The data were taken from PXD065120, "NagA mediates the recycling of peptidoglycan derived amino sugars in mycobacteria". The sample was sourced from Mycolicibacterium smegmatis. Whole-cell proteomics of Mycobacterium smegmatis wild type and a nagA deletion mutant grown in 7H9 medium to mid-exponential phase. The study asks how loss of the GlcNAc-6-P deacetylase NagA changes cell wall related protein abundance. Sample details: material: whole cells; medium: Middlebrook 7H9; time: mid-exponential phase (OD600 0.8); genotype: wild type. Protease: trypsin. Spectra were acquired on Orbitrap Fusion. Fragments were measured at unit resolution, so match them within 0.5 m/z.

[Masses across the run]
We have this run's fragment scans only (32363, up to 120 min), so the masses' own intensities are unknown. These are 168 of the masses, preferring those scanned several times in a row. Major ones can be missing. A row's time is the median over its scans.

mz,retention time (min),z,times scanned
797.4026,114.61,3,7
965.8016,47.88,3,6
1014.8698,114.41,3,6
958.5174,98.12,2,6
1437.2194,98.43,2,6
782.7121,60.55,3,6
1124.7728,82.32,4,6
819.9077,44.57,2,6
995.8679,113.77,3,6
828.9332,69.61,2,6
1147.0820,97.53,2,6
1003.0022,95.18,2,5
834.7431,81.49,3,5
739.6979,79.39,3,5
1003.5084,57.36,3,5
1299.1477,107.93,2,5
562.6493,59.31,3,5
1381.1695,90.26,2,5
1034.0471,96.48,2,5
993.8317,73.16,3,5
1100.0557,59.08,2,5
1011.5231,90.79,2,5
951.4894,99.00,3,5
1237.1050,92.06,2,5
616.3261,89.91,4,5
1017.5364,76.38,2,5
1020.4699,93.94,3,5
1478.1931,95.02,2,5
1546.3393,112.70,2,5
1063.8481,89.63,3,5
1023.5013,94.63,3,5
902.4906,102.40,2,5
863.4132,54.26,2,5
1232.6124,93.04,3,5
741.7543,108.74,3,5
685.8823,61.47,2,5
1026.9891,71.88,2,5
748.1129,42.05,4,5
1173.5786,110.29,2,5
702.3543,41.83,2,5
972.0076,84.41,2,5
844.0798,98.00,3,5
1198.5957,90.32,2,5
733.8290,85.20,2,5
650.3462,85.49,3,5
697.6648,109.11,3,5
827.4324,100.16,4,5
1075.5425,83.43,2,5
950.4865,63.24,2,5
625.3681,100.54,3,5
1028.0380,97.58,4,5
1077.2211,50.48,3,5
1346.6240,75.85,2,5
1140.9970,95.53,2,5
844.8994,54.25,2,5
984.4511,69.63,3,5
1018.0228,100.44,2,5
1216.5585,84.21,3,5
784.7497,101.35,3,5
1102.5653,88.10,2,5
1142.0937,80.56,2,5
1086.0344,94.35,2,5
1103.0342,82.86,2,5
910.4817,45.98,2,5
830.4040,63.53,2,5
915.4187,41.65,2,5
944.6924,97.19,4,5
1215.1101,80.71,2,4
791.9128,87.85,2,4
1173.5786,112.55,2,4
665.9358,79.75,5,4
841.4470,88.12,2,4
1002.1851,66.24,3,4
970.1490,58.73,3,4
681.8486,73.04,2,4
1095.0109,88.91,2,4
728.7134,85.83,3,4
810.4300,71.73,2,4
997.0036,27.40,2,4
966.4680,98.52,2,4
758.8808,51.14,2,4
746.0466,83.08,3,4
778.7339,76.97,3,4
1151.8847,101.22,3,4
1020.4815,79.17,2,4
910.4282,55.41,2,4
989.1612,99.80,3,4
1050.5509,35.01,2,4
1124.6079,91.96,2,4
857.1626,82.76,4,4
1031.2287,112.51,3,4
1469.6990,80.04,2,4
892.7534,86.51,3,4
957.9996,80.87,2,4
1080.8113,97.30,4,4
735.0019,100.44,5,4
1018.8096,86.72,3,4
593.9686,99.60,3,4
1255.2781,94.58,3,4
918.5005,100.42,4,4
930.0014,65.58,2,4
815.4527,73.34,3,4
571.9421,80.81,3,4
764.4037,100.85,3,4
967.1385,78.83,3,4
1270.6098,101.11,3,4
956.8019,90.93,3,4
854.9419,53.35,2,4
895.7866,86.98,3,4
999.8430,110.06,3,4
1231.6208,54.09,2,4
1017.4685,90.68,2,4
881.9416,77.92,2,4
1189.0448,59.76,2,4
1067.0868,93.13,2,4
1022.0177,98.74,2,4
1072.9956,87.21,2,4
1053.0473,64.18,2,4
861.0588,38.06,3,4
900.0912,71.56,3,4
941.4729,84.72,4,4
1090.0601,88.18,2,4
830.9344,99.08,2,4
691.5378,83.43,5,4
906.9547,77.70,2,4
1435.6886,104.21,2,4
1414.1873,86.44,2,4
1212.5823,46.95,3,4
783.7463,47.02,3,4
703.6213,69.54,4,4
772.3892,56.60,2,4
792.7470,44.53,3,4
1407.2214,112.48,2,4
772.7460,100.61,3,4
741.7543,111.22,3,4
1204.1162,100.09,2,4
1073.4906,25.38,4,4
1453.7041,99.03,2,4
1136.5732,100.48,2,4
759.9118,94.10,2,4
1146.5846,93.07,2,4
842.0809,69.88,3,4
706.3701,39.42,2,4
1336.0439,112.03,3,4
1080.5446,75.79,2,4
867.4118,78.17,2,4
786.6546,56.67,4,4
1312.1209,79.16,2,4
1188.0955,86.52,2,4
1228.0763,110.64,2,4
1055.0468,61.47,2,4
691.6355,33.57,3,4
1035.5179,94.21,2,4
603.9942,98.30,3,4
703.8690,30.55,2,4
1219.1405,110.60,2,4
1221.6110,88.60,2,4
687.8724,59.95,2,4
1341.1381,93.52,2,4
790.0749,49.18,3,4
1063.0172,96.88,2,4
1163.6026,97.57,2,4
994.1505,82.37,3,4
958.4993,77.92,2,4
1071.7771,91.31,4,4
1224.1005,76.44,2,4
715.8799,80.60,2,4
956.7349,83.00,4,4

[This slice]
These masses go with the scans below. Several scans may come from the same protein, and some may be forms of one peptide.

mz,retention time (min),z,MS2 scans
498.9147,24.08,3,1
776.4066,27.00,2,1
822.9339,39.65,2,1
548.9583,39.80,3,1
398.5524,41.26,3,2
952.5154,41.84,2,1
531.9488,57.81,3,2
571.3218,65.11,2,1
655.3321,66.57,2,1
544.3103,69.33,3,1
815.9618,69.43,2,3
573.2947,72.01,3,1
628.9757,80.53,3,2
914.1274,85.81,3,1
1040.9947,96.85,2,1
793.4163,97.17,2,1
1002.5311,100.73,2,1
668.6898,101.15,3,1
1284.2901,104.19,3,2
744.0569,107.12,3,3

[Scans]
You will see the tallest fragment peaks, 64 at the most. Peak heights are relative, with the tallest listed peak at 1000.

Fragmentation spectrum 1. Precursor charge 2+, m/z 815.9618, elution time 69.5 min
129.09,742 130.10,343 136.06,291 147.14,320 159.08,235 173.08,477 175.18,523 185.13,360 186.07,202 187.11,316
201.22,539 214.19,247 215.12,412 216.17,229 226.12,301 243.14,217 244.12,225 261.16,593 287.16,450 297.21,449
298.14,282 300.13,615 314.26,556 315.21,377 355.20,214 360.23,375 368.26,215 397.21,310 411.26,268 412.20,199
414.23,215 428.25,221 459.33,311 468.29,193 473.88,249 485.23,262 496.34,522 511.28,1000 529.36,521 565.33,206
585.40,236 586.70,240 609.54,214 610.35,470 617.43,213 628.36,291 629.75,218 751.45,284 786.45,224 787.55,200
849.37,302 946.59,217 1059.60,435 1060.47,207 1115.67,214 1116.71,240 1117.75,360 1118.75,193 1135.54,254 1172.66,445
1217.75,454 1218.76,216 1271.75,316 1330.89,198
Top candidate: KGGPGVTFSDLLVVNK
Match probability: 99%
Explained peaks:
y1: 147.14
y2: 261.16
y3: 360.23
y4: 459.33
y10: 1135.54
b3: 243.14
b5: 397.21
b6: 496.34
b10: 946.59
b10^2: 473.88
b11: 1059.60
b12: 1172.66
b13: 1271.75
y1-H2O: 129.09
y2-NH3: 244.12
b3-NH3: 226.12
a3: 215.12
a6: 468.29
b11 13C: 1060.47

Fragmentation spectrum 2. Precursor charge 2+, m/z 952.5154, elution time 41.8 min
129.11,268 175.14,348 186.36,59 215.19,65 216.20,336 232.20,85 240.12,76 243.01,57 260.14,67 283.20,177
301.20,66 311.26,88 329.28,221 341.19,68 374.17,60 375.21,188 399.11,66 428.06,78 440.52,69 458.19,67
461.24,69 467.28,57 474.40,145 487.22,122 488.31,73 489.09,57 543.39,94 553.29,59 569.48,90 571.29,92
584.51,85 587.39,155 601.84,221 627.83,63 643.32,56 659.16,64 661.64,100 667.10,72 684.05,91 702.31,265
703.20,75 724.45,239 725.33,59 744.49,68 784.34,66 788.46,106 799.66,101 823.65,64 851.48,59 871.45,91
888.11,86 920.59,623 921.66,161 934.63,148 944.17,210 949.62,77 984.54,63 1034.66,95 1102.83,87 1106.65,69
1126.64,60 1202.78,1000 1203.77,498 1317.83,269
Top candidate: SKIEEDPANPVHLVTVR
Match probability: 99%
Explained peaks:
y1: 175.14
y3: 375.21
y4: 474.40
y6: 724.45
y7: 823.65
y8: 920.59
y9: 1034.66
y10^2: 553.29
y11: 1202.78
y11^2: 601.84
y12: 1317.83
y14^2: 788.46
b2: 216.20
b3: 329.28
b4: 458.19
b6: 702.31
b9: 984.54
b3-H2O: 311.26
a3: 301.20
y5-H2O or b5-H2O: 569.48
b5 or y5: 587.39
b6 13C: 703.20
y6 13C: 725.33
y8 13C: 921.66
y11 13C: 1203.77

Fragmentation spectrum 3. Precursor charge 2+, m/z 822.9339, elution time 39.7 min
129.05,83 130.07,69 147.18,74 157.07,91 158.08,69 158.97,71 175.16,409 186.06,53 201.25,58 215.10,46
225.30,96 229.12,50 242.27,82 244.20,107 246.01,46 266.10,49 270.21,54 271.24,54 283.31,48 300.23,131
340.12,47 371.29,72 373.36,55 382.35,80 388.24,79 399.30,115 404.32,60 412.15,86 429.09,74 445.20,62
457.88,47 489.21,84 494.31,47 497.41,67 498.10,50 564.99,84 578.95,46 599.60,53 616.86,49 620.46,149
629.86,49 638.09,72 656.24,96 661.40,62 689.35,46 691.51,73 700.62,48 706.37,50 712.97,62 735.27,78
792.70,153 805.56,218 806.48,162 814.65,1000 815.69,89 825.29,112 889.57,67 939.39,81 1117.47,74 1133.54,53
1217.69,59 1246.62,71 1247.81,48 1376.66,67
Top candidate: RLEIGHTWYTAAAR
Match probability: 99%
Explained peaks:
y1: 175.16
y2: 246.01
y4: 388.24
y5: 489.21
y8: 939.39
y10: 1133.54
y11: 1246.62
b2: 270.21
b3: 399.30
b6: 706.37
y1-H2O: 157.07
y2-NH3: 229.12
y3-NH3: 300.23
b3-NH3: 382.35
b4-H2O: 494.31
b6-NH3: 689.35
b10-H2O^2: 620.46
a1: 129.05
a2: 242.27
imm W: 158.97
y11 13C: 1247.81

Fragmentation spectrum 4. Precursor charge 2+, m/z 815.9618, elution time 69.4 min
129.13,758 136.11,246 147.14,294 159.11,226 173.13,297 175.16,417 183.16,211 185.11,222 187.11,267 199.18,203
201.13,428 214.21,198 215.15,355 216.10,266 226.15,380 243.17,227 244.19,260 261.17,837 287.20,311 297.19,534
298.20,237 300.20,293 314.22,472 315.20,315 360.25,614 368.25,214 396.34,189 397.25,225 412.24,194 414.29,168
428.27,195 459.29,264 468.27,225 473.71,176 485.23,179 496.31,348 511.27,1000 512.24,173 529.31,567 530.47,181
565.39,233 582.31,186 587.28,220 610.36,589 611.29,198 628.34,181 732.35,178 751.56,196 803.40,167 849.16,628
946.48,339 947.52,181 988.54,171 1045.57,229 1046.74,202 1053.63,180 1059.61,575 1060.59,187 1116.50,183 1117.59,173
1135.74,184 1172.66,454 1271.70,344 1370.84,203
The same precursor as scan 1 and at about the same time. Recurring here: scan 1's b11, b12, b13, y1, y2, y3, y4 and y10.
Top candidate: KGGPGVTFSDLLVVNK
Match probability: 98%
Explained peaks:
y1: 147.14
y2: 261.17
y3: 360.25
y4: 459.29
y10: 1135.74
b3: 243.17
b5: 397.25
b6: 496.31
b10: 946.48
b10^2: 473.71
b11: 1059.61
b12: 1172.66
b13: 1271.70
b14: 1370.84
y1-H2O: 129.13
y2-NH3: 244.19
b3-NH3: 226.15
a3: 215.15
a6: 468.27
b10 13C: 947.52
b11 13C: 1060.59

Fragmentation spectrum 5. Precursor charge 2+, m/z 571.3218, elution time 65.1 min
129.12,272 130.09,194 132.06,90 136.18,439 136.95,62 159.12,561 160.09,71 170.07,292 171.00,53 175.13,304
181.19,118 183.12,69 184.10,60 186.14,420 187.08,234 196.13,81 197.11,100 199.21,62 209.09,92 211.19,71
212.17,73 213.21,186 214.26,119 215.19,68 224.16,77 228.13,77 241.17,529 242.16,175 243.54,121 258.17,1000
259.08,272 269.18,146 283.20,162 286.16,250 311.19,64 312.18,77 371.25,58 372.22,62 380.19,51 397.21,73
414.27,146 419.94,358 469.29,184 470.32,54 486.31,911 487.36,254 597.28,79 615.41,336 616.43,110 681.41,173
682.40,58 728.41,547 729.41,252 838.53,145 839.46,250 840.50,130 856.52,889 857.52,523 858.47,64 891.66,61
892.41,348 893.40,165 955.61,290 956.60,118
Top candidate: WVQLEPLTR
Match probability: 99%
Explained peaks:
y1: 175.13
y4: 486.31
y5: 615.41
y6: 728.41
y7: 856.52
y8: 955.61
b2: 286.16
b3: 414.27
y3-H2O: 371.25
y3-NH3: 372.22
y5-H2O: 597.28
y7-NH3: 839.46
b2-NH3: 269.18
b3-NH3: 397.21
a2: 258.17
y4-NH3 or y8-H2O^2: 469.29
y7-H2O or a7: 838.53
y4 13C: 487.36
y5 13C: 616.43
y6 13C: 729.41
y7-NH3 13C: 840.50
y7 13C: 857.52
y8 13C: 956.60

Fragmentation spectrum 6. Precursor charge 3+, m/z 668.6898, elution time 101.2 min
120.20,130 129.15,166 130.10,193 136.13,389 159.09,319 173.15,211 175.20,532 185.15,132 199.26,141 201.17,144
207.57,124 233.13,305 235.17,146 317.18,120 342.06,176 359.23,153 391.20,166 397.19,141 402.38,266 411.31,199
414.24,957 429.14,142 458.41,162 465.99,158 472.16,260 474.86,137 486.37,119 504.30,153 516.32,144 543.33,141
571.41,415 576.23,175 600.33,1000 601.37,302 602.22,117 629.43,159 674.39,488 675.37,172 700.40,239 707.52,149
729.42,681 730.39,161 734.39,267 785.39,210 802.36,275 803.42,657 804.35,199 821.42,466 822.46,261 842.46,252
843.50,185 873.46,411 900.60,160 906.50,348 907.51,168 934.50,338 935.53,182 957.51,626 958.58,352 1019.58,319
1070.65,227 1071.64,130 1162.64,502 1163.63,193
Top candidate: RDTVVYSILDIEWPAAR
Match probability: 99%
Explained peaks:
y1: 175.20
y3: 317.18
y4: 414.24
y5: 600.33
y6: 729.42
y7: 842.46
y8: 957.51
y9: 1070.65
b4: 472.16
b5: 571.41
b6: 734.39
b7: 821.42
b7^2: 411.31
b8: 934.50
b10: 1162.64
y4-NH3: 397.19
b7-H2O: 803.42
b11-H2O^2: 629.43
a1: 129.15
a5: 543.33
imm Y: 136.13
imm W: 159.09
y5 13C: 601.37
y6 13C: 730.39
b7 13C: 822.46
b8 13C: 935.53
y8 13C: 958.58
y9 13C: 1071.64
b10 13C: 1163.63

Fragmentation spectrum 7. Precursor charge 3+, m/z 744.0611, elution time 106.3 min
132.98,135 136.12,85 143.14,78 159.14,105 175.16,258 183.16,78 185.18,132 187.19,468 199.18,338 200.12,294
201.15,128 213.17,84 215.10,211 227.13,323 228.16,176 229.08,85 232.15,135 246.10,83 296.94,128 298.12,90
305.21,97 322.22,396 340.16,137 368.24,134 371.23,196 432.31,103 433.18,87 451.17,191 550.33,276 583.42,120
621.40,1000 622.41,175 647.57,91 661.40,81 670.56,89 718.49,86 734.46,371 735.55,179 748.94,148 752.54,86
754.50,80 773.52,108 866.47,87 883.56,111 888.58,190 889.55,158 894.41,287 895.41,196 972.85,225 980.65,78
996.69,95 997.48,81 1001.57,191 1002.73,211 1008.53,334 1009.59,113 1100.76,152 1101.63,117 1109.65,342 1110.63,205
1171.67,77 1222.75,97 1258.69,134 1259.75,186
Top candidate: LLLLGHAFDELNC[+57.0215]IAVEFR
Match probability: 99%
Explained peaks:
y1: 175.16
y2: 322.22
y3: 451.17
y4: 550.33
y5: 621.40
y6: 734.46
y7: 894.41
y8: 1008.53
y17^2: 1002.73
b2: 227.13
b3: 340.16
b6: 647.57
b7: 718.49
b9: 980.65
b10: 1109.65
b11: 1222.75
b13^2: 748.94
y2-NH3: 305.21
a2: 199.18
y5 13C: 622.41
y6 13C: 735.55
y7 13C: 895.41
y8 13C: 1009.59
b10 13C: 1110.63

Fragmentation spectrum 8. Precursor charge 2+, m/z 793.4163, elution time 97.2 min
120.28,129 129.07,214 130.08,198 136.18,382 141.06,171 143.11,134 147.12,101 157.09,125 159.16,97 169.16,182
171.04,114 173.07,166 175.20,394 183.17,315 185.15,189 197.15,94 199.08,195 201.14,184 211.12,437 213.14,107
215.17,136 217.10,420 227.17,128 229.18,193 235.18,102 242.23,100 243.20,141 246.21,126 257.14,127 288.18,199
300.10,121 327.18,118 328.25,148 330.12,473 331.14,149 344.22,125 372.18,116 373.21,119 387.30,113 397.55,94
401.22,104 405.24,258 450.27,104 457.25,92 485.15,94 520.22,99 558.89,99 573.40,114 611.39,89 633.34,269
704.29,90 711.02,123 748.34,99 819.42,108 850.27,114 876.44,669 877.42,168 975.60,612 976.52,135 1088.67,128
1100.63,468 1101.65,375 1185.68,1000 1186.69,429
Top candidate: TDLAPLVGADLDVMR
Match probability: 99%
Explained peaks:
y1: 175.20
y3: 405.24
y4: 520.22
y5: 633.34
y6: 748.34
y7: 819.42
y8: 876.44
y9: 975.60
y10: 1088.67
y11: 1185.68
b2: 217.10
b3: 330.12
b4: 401.22
b6: 611.39
y1-H2O: 157.09
y2-H2O: 288.18
y3-H2O: 387.30
b2-H2O: 199.08
a4: 373.21
y8 13C: 877.42
y9 13C: 976.52
y11 13C: 1186.69

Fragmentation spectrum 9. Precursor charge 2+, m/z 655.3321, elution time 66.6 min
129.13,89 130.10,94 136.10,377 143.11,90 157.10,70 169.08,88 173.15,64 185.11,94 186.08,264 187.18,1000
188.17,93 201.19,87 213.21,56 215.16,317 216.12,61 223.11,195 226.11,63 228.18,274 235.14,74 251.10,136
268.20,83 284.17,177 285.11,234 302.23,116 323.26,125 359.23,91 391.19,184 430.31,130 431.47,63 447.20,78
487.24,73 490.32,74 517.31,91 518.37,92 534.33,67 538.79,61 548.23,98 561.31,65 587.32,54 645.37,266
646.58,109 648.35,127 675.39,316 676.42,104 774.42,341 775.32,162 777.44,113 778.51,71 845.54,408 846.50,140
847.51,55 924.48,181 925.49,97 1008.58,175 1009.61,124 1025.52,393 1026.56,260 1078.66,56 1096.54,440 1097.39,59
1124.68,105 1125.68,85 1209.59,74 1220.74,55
Top candidate: NAVTFEMSAALR
Match probability: 99%
Explained peaks:
y3: 359.23
y4: 430.31
y5: 517.31
y6: 648.35
y7: 777.44
y8: 924.48
y9: 1025.52
y10: 1124.68
b2: 186.08
b3: 285.11
y1-H2O: 157.10
y9-NH3: 1008.58
b2-NH3: 169.08
b3-NH3: 268.20
b6-NH3: 645.37
y7 13C: 778.51
y8 13C: 925.49
y9-NH3 13C: 1009.61
y9 13C: 1026.56
y10 13C: 1125.68

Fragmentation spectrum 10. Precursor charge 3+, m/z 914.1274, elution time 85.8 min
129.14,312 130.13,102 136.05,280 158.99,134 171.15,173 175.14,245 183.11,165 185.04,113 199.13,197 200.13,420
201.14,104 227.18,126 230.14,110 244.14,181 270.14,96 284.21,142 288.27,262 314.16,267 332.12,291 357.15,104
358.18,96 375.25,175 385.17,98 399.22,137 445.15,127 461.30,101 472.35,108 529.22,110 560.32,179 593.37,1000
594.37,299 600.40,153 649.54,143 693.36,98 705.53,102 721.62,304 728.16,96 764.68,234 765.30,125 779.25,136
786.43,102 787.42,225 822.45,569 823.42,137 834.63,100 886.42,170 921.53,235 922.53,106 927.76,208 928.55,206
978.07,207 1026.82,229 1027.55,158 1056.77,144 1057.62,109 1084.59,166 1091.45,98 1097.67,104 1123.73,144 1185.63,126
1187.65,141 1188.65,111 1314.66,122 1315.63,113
Top candidate: DSEIDKVVGLELGADDYVTKPYSAR
Match probability: 99%
Explained peaks:
y1: 175.14
y5: 593.37
y7: 822.45
y8: 921.53
y8^2: 461.30
y9: 1084.59
y11: 1314.66
y12^2: 693.36
b3: 332.12
b4: 445.15
b5: 560.32
b7: 787.42
b8: 886.42
b9^2: 472.35
b11: 1185.63
b2-H2O: 185.04
b3-H2O: 314.16
y10^2 or y16^3: 600.40
y13^2 or y6: 721.62
imm Y: 136.05
y5 13C: 594.37
y7 13C: 823.42
y8 13C: 922.53
y11 13C: 1315.63

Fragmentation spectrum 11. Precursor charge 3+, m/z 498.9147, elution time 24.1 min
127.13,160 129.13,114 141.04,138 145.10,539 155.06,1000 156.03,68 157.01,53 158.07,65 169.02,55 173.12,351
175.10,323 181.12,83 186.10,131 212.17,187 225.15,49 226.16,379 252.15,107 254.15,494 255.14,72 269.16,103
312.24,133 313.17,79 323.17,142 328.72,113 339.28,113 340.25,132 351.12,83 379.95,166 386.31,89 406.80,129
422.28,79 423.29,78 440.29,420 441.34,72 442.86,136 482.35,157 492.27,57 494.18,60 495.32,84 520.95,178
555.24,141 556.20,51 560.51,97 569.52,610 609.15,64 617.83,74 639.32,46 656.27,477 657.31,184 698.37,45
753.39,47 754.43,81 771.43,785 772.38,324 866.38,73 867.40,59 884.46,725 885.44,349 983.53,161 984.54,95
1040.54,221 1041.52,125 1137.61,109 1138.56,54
Top candidate: ATANPGVIDTDQHR
Match probability: 99%
Explained peaks:
y1: 175.10
y2: 312.24
y3: 440.29
y4: 555.24
y5: 656.27
y6: 771.43
y6^2: 386.31
y7: 884.46
y7^2: 442.86
y8: 983.53
y8^2: 492.27
y9: 1040.54
y9^2: 520.95
y10: 1137.61
y10^2: 569.52
y10^3: 379.95
b2: 173.12
y1-NH3: 158.07
y3-H2O: 422.28
y5-NH3: 639.32
y6-H2O: 753.39
y6-NH3: 754.43
y7-H2O: 866.38
y10-H2O^2: 560.51
b2-H2O: 155.06
b3-H2O: 226.16
b4-H2O: 340.25
b6-H2O: 494.18
b6-NH3: 495.32
a2: 145.10
y5^2 or y8^3: 328.72
y3 13C: 441.34
y4 13C: 556.20
y5 13C: 657.31
y6 13C: 772.38
y7 13C: 885.44
y8 13C: 984.54
y9 13C: 1041.52
y10 13C: 1138.56

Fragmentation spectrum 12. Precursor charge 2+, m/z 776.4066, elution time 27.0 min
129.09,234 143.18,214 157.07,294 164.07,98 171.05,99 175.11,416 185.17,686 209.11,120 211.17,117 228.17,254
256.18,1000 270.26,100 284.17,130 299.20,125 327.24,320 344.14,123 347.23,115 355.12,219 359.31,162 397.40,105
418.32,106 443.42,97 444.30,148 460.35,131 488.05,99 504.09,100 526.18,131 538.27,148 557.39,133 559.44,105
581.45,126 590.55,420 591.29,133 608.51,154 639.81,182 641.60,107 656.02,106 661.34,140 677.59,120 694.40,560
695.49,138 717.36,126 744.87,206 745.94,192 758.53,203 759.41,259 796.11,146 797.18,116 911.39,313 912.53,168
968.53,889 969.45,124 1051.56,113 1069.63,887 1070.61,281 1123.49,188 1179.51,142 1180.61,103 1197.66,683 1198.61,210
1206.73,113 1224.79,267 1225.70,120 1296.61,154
Top candidate: IAAVQTGGC[+57.0215]PHTAIR
Match probability: 99%
Explained peaks:
y1: 175.11
y3: 359.31
y4: 460.35
y6: 694.40
y8: 911.39
y9: 968.53
y10: 1069.63
y11: 1197.66
y12: 1296.61
b2: 185.17
b3: 256.18
b4: 355.12
y2-H2O: 270.26
y10-H2O: 1051.56
a3: 228.17
a4: 327.24
y1-H2O or a2: 157.07
y6 13C: 695.49
y8 13C: 912.53
y9 13C: 969.45
y10 13C: 1070.61
y11 13C: 1198.61

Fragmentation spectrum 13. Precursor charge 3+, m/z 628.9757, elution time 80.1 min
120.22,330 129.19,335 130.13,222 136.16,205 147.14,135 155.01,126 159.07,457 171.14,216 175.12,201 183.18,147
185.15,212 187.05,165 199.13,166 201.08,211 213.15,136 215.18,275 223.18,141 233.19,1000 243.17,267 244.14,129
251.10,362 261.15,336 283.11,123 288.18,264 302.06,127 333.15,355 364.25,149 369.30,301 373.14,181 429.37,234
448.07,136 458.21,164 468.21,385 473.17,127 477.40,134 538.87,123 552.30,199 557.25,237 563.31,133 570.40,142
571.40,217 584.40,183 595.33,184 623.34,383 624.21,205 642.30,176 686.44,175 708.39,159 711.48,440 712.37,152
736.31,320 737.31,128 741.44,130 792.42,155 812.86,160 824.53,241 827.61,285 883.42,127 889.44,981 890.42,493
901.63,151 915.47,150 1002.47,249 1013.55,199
Top candidate: LFADADIHIPTQDDWK
Match probability: 90%
Explained peaks:
y1: 147.14
y2: 333.15
y3: 448.07
y4: 563.31
y6: 792.42
y7: 889.44
y8: 1002.47
y9^2: 570.40
y14^2: 812.86
b2: 261.15
b8: 883.42
y1-H2O: 129.19
b2-H2O: 243.17
a2: 233.19
prec-H2O^3: 623.34
imm F: 120.22
imm W: 159.07
y7 13C: 890.42

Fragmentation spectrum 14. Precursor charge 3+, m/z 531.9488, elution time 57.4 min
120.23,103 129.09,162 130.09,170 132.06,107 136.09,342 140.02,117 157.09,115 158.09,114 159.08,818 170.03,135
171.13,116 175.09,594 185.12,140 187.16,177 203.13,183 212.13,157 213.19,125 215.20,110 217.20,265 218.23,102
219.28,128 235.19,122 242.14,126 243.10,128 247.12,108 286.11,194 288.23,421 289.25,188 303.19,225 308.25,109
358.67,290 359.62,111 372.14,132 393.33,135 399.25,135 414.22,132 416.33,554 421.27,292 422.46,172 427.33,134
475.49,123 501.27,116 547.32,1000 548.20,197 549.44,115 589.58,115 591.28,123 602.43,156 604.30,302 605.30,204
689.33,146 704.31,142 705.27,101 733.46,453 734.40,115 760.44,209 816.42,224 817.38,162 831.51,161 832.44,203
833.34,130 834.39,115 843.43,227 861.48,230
Top candidate: LGIHPGGGATWMLQR
Match probability: 99%
Explained peaks:
y1: 175.09
y2: 303.19
y3: 416.33
y4: 547.32
y5: 733.46
b4: 421.27
b6^2: 288.23
b8: 689.33
b9: 760.44
b10: 861.48
y1-H2O: 157.09
y3-NH3: 399.25
y6-H2O: 816.42
b10-H2O: 843.43
imm W: 159.08
y4 13C: 548.20
y5 13C: 734.40

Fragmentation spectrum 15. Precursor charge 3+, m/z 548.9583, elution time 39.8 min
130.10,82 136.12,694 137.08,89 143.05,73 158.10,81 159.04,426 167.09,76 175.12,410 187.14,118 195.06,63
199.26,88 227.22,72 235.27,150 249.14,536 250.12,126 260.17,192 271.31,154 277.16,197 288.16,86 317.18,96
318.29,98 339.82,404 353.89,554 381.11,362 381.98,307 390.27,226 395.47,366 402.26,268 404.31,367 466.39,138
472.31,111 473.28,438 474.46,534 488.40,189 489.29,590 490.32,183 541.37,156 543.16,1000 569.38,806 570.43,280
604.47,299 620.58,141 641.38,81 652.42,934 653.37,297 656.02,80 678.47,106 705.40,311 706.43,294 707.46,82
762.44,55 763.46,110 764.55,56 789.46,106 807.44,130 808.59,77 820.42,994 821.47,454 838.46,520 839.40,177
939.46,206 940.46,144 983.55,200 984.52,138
Same neutral mass as scan 3, in a different charge state and at about the same time. The peaks in common include scan 3's y1, y5 and y8.
Top candidate: RLEIGHTWYTAAAR
Match probability: 99%
Explained peaks:
y1: 175.12
y3: 317.18
y4^2: 195.06
y5: 489.29
y6: 652.42
y7: 838.46
y8: 939.46
b5: 569.38
b6^2: 353.89
b7: 807.44
b7^2: 404.31
y1-NH3: 158.10
y5-NH3: 472.31
b7-H2O: 789.46
b8-H2O^2: 488.40
b10-H2O^2: 620.58
b11-H2O^2: 656.02
a5: 541.37
a6: 678.47
prec-H2O^3: 543.16
imm Y: 136.12
imm W: 159.04
y5 13C: 490.32
b5 13C: 570.43
y6 13C: 653.37
b7 13C: 808.59
y7 13C: 839.40
y8 13C: 940.46

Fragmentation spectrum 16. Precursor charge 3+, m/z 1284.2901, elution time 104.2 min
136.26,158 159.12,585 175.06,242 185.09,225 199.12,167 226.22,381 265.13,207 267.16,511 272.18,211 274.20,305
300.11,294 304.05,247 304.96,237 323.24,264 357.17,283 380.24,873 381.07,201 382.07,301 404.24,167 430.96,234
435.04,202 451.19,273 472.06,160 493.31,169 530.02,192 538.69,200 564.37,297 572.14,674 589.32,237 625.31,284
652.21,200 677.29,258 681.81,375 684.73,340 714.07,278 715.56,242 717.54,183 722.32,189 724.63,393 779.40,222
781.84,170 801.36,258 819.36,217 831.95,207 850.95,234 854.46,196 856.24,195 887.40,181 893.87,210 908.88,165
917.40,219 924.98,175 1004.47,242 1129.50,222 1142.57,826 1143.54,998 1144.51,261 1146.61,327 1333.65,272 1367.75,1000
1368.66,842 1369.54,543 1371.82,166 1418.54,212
Top candidate: EHIPEIDAVAADGELGTLWYTTTPQPGAAEQWVER
Match probability: 90%
Explained peaks:
y1: 175.06
y4: 589.32
y5: 717.54
y7: 917.40
y10: 1142.57
y12: 1367.75
b2: 267.16
b3: 380.24
b9: 1004.47
b11: 1146.61
b14^2: 724.63
b8-H2O: 887.40
b17-H2O^2: 850.95
imm Y: 136.26
imm W: 159.12
b3 13C: 381.07
y12 13C: 1368.66

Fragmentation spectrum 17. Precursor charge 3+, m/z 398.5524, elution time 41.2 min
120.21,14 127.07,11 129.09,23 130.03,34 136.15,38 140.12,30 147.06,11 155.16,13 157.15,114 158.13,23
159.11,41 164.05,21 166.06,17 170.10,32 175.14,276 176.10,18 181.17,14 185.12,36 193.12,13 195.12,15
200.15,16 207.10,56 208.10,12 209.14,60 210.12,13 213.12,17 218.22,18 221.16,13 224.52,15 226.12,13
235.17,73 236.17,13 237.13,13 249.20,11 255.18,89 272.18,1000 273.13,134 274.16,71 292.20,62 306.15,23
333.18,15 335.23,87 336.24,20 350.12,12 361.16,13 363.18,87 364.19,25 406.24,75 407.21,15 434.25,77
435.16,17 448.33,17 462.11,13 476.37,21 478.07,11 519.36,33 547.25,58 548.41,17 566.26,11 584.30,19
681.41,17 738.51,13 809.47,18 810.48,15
Top candidate: IAGPHALFDPR
Match probability: 95%
Explained peaks:
y1: 175.14
y2: 272.18
b2: 185.12
b5: 476.37
b6: 547.25
y2-NH3: 255.18
a2 or y1-H2O: 157.15
b6 13C: 548.41

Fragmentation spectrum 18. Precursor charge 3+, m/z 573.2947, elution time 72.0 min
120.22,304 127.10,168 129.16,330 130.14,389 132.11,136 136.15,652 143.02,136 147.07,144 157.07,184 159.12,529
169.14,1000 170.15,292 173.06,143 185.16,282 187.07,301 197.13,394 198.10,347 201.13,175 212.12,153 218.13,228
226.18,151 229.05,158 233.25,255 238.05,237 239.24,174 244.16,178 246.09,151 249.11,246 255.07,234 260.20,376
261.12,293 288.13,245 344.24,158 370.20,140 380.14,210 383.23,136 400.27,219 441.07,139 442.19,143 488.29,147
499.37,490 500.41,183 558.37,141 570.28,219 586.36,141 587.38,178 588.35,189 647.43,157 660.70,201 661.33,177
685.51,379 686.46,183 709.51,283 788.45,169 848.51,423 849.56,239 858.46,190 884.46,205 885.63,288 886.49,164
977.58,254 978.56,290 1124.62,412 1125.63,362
Top candidate: EGGGPPVFEYWVRPK
Match probability: 99%
Explained peaks:
y1: 147.07
y3: 400.27
y4: 499.37
y5: 685.51
y6: 848.51
y7: 977.58
y8: 1124.62
y11^2: 709.51
b2: 187.07
y1-H2O: 129.16
y1-NH3: 130.14
y3-NH3: 383.23
b2-H2O: 169.14
b5-H2O: 380.14
y2-H2O or b3-H2O: 226.18
y2 or b3: 244.16
imm F: 120.22
imm Y: 136.15
imm W: 159.12
y4 13C: 500.41
y5 13C: 686.46
y6 13C: 849.56
y8 13C: 1125.63

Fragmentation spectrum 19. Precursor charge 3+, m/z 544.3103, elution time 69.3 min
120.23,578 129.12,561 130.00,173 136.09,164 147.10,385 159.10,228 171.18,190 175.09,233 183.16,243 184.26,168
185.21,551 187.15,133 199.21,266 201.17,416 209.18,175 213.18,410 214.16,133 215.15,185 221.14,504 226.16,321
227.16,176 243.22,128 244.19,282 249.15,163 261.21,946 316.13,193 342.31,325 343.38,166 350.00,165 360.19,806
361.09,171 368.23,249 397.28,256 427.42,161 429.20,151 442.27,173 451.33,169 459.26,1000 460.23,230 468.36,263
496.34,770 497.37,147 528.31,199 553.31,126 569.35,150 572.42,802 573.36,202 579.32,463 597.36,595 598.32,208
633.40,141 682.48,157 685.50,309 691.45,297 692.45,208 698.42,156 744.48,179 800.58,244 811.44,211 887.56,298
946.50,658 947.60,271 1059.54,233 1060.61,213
Same neutral mass as scan 1, at another charge and at about the same time. Shared peaks include scan 1's b5, b6, b10, b11, y1, y2, y3 and y4.
Top candidate: KGGPGVTFSDLLVVNK
Match probability: 99%
Explained peaks:
y1: 147.10
y2: 261.21
y3: 360.19
y4: 459.26
y5: 572.42
y6: 685.50
y7: 800.58
y8: 887.56
b3: 243.22
b5: 397.28
b5^2: 199.21
b6: 496.34
b7: 597.36
b8: 744.48
b10: 946.50
b11: 1059.54
y1-H2O: 129.12
y2-NH3: 244.19
y3-H2O: 342.31
y4-NH3: 442.27
b3-NH3: 226.16
b7-H2O: 579.32
a3: 215.15
a6: 468.36
a7: 569.35
imm F: 120.23
y3 13C: 361.09
y4 13C: 460.23
b6 13C: 497.37
y5 13C: 573.36
b7 13C: 598.32
b10 13C: 947.60

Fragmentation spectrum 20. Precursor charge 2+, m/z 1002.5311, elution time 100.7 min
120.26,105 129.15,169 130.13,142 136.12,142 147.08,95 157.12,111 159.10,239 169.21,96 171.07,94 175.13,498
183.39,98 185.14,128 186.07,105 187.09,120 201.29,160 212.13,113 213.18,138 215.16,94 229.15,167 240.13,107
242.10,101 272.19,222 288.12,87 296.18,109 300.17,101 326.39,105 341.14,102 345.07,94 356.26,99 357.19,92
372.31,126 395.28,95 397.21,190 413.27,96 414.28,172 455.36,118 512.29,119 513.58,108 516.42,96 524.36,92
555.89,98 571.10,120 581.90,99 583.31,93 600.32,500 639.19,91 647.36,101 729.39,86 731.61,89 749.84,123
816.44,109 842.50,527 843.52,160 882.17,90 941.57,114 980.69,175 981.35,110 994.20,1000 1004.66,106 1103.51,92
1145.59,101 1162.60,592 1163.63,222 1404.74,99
Same neutral mass as scan 6, in a different charge state and at about the same time. Recurring here: scan 6's b10, y1, y4, y5, y6 and y7.
Top candidate: RDTVVYSILDIEWPAAR
Match probability: 99%
Explained peaks:
y1: 175.13
y4: 414.28
y5: 600.32
y6: 729.39
y7: 842.50
y14^2: 816.44
b2: 272.19
b10: 1162.60
b12: 1404.74
y1-H2O: 157.12
y2-NH3: 229.15
y3-NH3: 300.17
y4-NH3: 397.21
b3-NH3: 356.26
b10-NH3: 1145.59
a1: 129.15
y5-NH3 or y10-H2O^2: 583.31
imm Y: 136.12
imm W: 159.10
y7 13C: 843.52
b10 13C: 1163.63

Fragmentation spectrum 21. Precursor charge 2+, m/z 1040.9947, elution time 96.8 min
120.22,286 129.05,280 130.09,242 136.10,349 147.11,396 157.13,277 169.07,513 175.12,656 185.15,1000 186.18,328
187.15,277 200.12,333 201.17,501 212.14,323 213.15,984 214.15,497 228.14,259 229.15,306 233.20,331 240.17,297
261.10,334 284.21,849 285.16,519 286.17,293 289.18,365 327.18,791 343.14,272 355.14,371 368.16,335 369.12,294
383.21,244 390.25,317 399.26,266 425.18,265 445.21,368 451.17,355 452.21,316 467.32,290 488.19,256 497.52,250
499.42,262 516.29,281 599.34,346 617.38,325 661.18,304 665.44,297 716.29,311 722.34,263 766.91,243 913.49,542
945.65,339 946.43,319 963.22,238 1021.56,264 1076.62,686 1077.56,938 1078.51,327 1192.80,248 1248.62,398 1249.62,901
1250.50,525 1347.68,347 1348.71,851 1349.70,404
Top candidate: EGFEATVVGDGPSALAEFER
Match probability: 90%
Explained peaks:
y1: 175.12
y3: 451.17
y10: 1076.62
y12: 1248.62
y13: 1347.68
y1-H2O: 157.13
y13-H2O^2: 665.44
b2-H2O: 169.07
b4-H2O: 445.21
b5-H2O: 516.29
b7-H2O: 716.29
imm F: 120.22

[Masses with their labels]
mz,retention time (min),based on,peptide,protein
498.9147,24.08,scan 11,ATANPGVIDTDQHR,Enoyl-CoA hydratase (A0R1D1)
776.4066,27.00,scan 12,IAAVQTGGC[+57.0215]PHTAIR,ureG
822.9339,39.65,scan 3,RLEIGHTWYTAAAR,GCN5-related N-acetyltransferase (I7G8B8)
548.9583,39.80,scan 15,RLEIGHTWYTAAAR,GCN5-related N-acetyltransferase (I7G8B8)
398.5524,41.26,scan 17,IAGPHALFDPR,Enoyl-CoA hydratase (A0R1D1)
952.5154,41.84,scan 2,SKIEEDPANPVHLVTVR,regX3
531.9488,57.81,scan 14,LGIHPGGGATWMLQR,Enoyl-CoA hydratase (A0R1D1)
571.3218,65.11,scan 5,WVQLEPLTR,GCN5-related N-acetyltransferase (I7G8B8)
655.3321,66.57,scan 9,NAVTFEMSAALR,Enoyl-CoA hydratase (A0R1D1)
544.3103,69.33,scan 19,KGGPGVTFSDLLVVNK,ureG
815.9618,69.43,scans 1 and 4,KGGPGVTFSDLLVVNK,ureG
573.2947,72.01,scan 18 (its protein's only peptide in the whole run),EGGGPPVFEYWVRPK,DAGKc domain-containing protein (A0QR07) (rests on one peptide)
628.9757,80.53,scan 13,LFADADIHIPTQDDWK,nrdE1
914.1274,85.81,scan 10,DSEIDKVVGLELGADDYVTKPYSAR,regX3
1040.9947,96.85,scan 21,EGFEATVVGDGPSALAEFER,regX3
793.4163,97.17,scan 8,TDLAPLVGADLDVMR,ureG
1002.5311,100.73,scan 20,RDTVVYSILDIEWPAAR,GCN5-related N-acetyltransferase (I7G8B8)
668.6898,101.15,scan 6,RDTVVYSILDIEWPAAR,GCN5-related N-acetyltransferase (I7G8B8)
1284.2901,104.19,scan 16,EHIPEIDAVAADGELGTLWYTTTPQPGAAEQWVER,GCN5-related N-acetyltransferase (I7G8B8)
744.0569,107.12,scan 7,LLLLGHAFDELNC[+57.0215]IAVEFR,GCN5-related N-acetyltransferase (I7G8B8)

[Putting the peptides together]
- Scans 1, 4, 8, 12 and 19: 3 peptides of Urease accessory protein UreG (ureG, I7GA30). These scans cover residues 83-97 and 156-186 of its 228 residues.
- Scans 2, 10 and 21: 3 peptides of Sensory transduction protein RegX3 (regX3, Q9F868). These scans cover residues 24-43, 82-106 and 204-220 of its 228 residues.
- Scans 3, 5, 6, 7, 15, 16 and 20: 5 peptides of GCN5-related N-acetyltransferase (MSMEI_5462, I7G8B8). These scans cover residues 15-58, 95-108, 118-136 and 171-187 of its 201 residues.
- Scans 9, 11, 14 and 17: 4 peptides of Enoyl-CoA hydratase (MSMEG_4709, A0R1D1). These scans cover residues 25-36, 117-127, 131-145 and 208-221 of its 249 residues.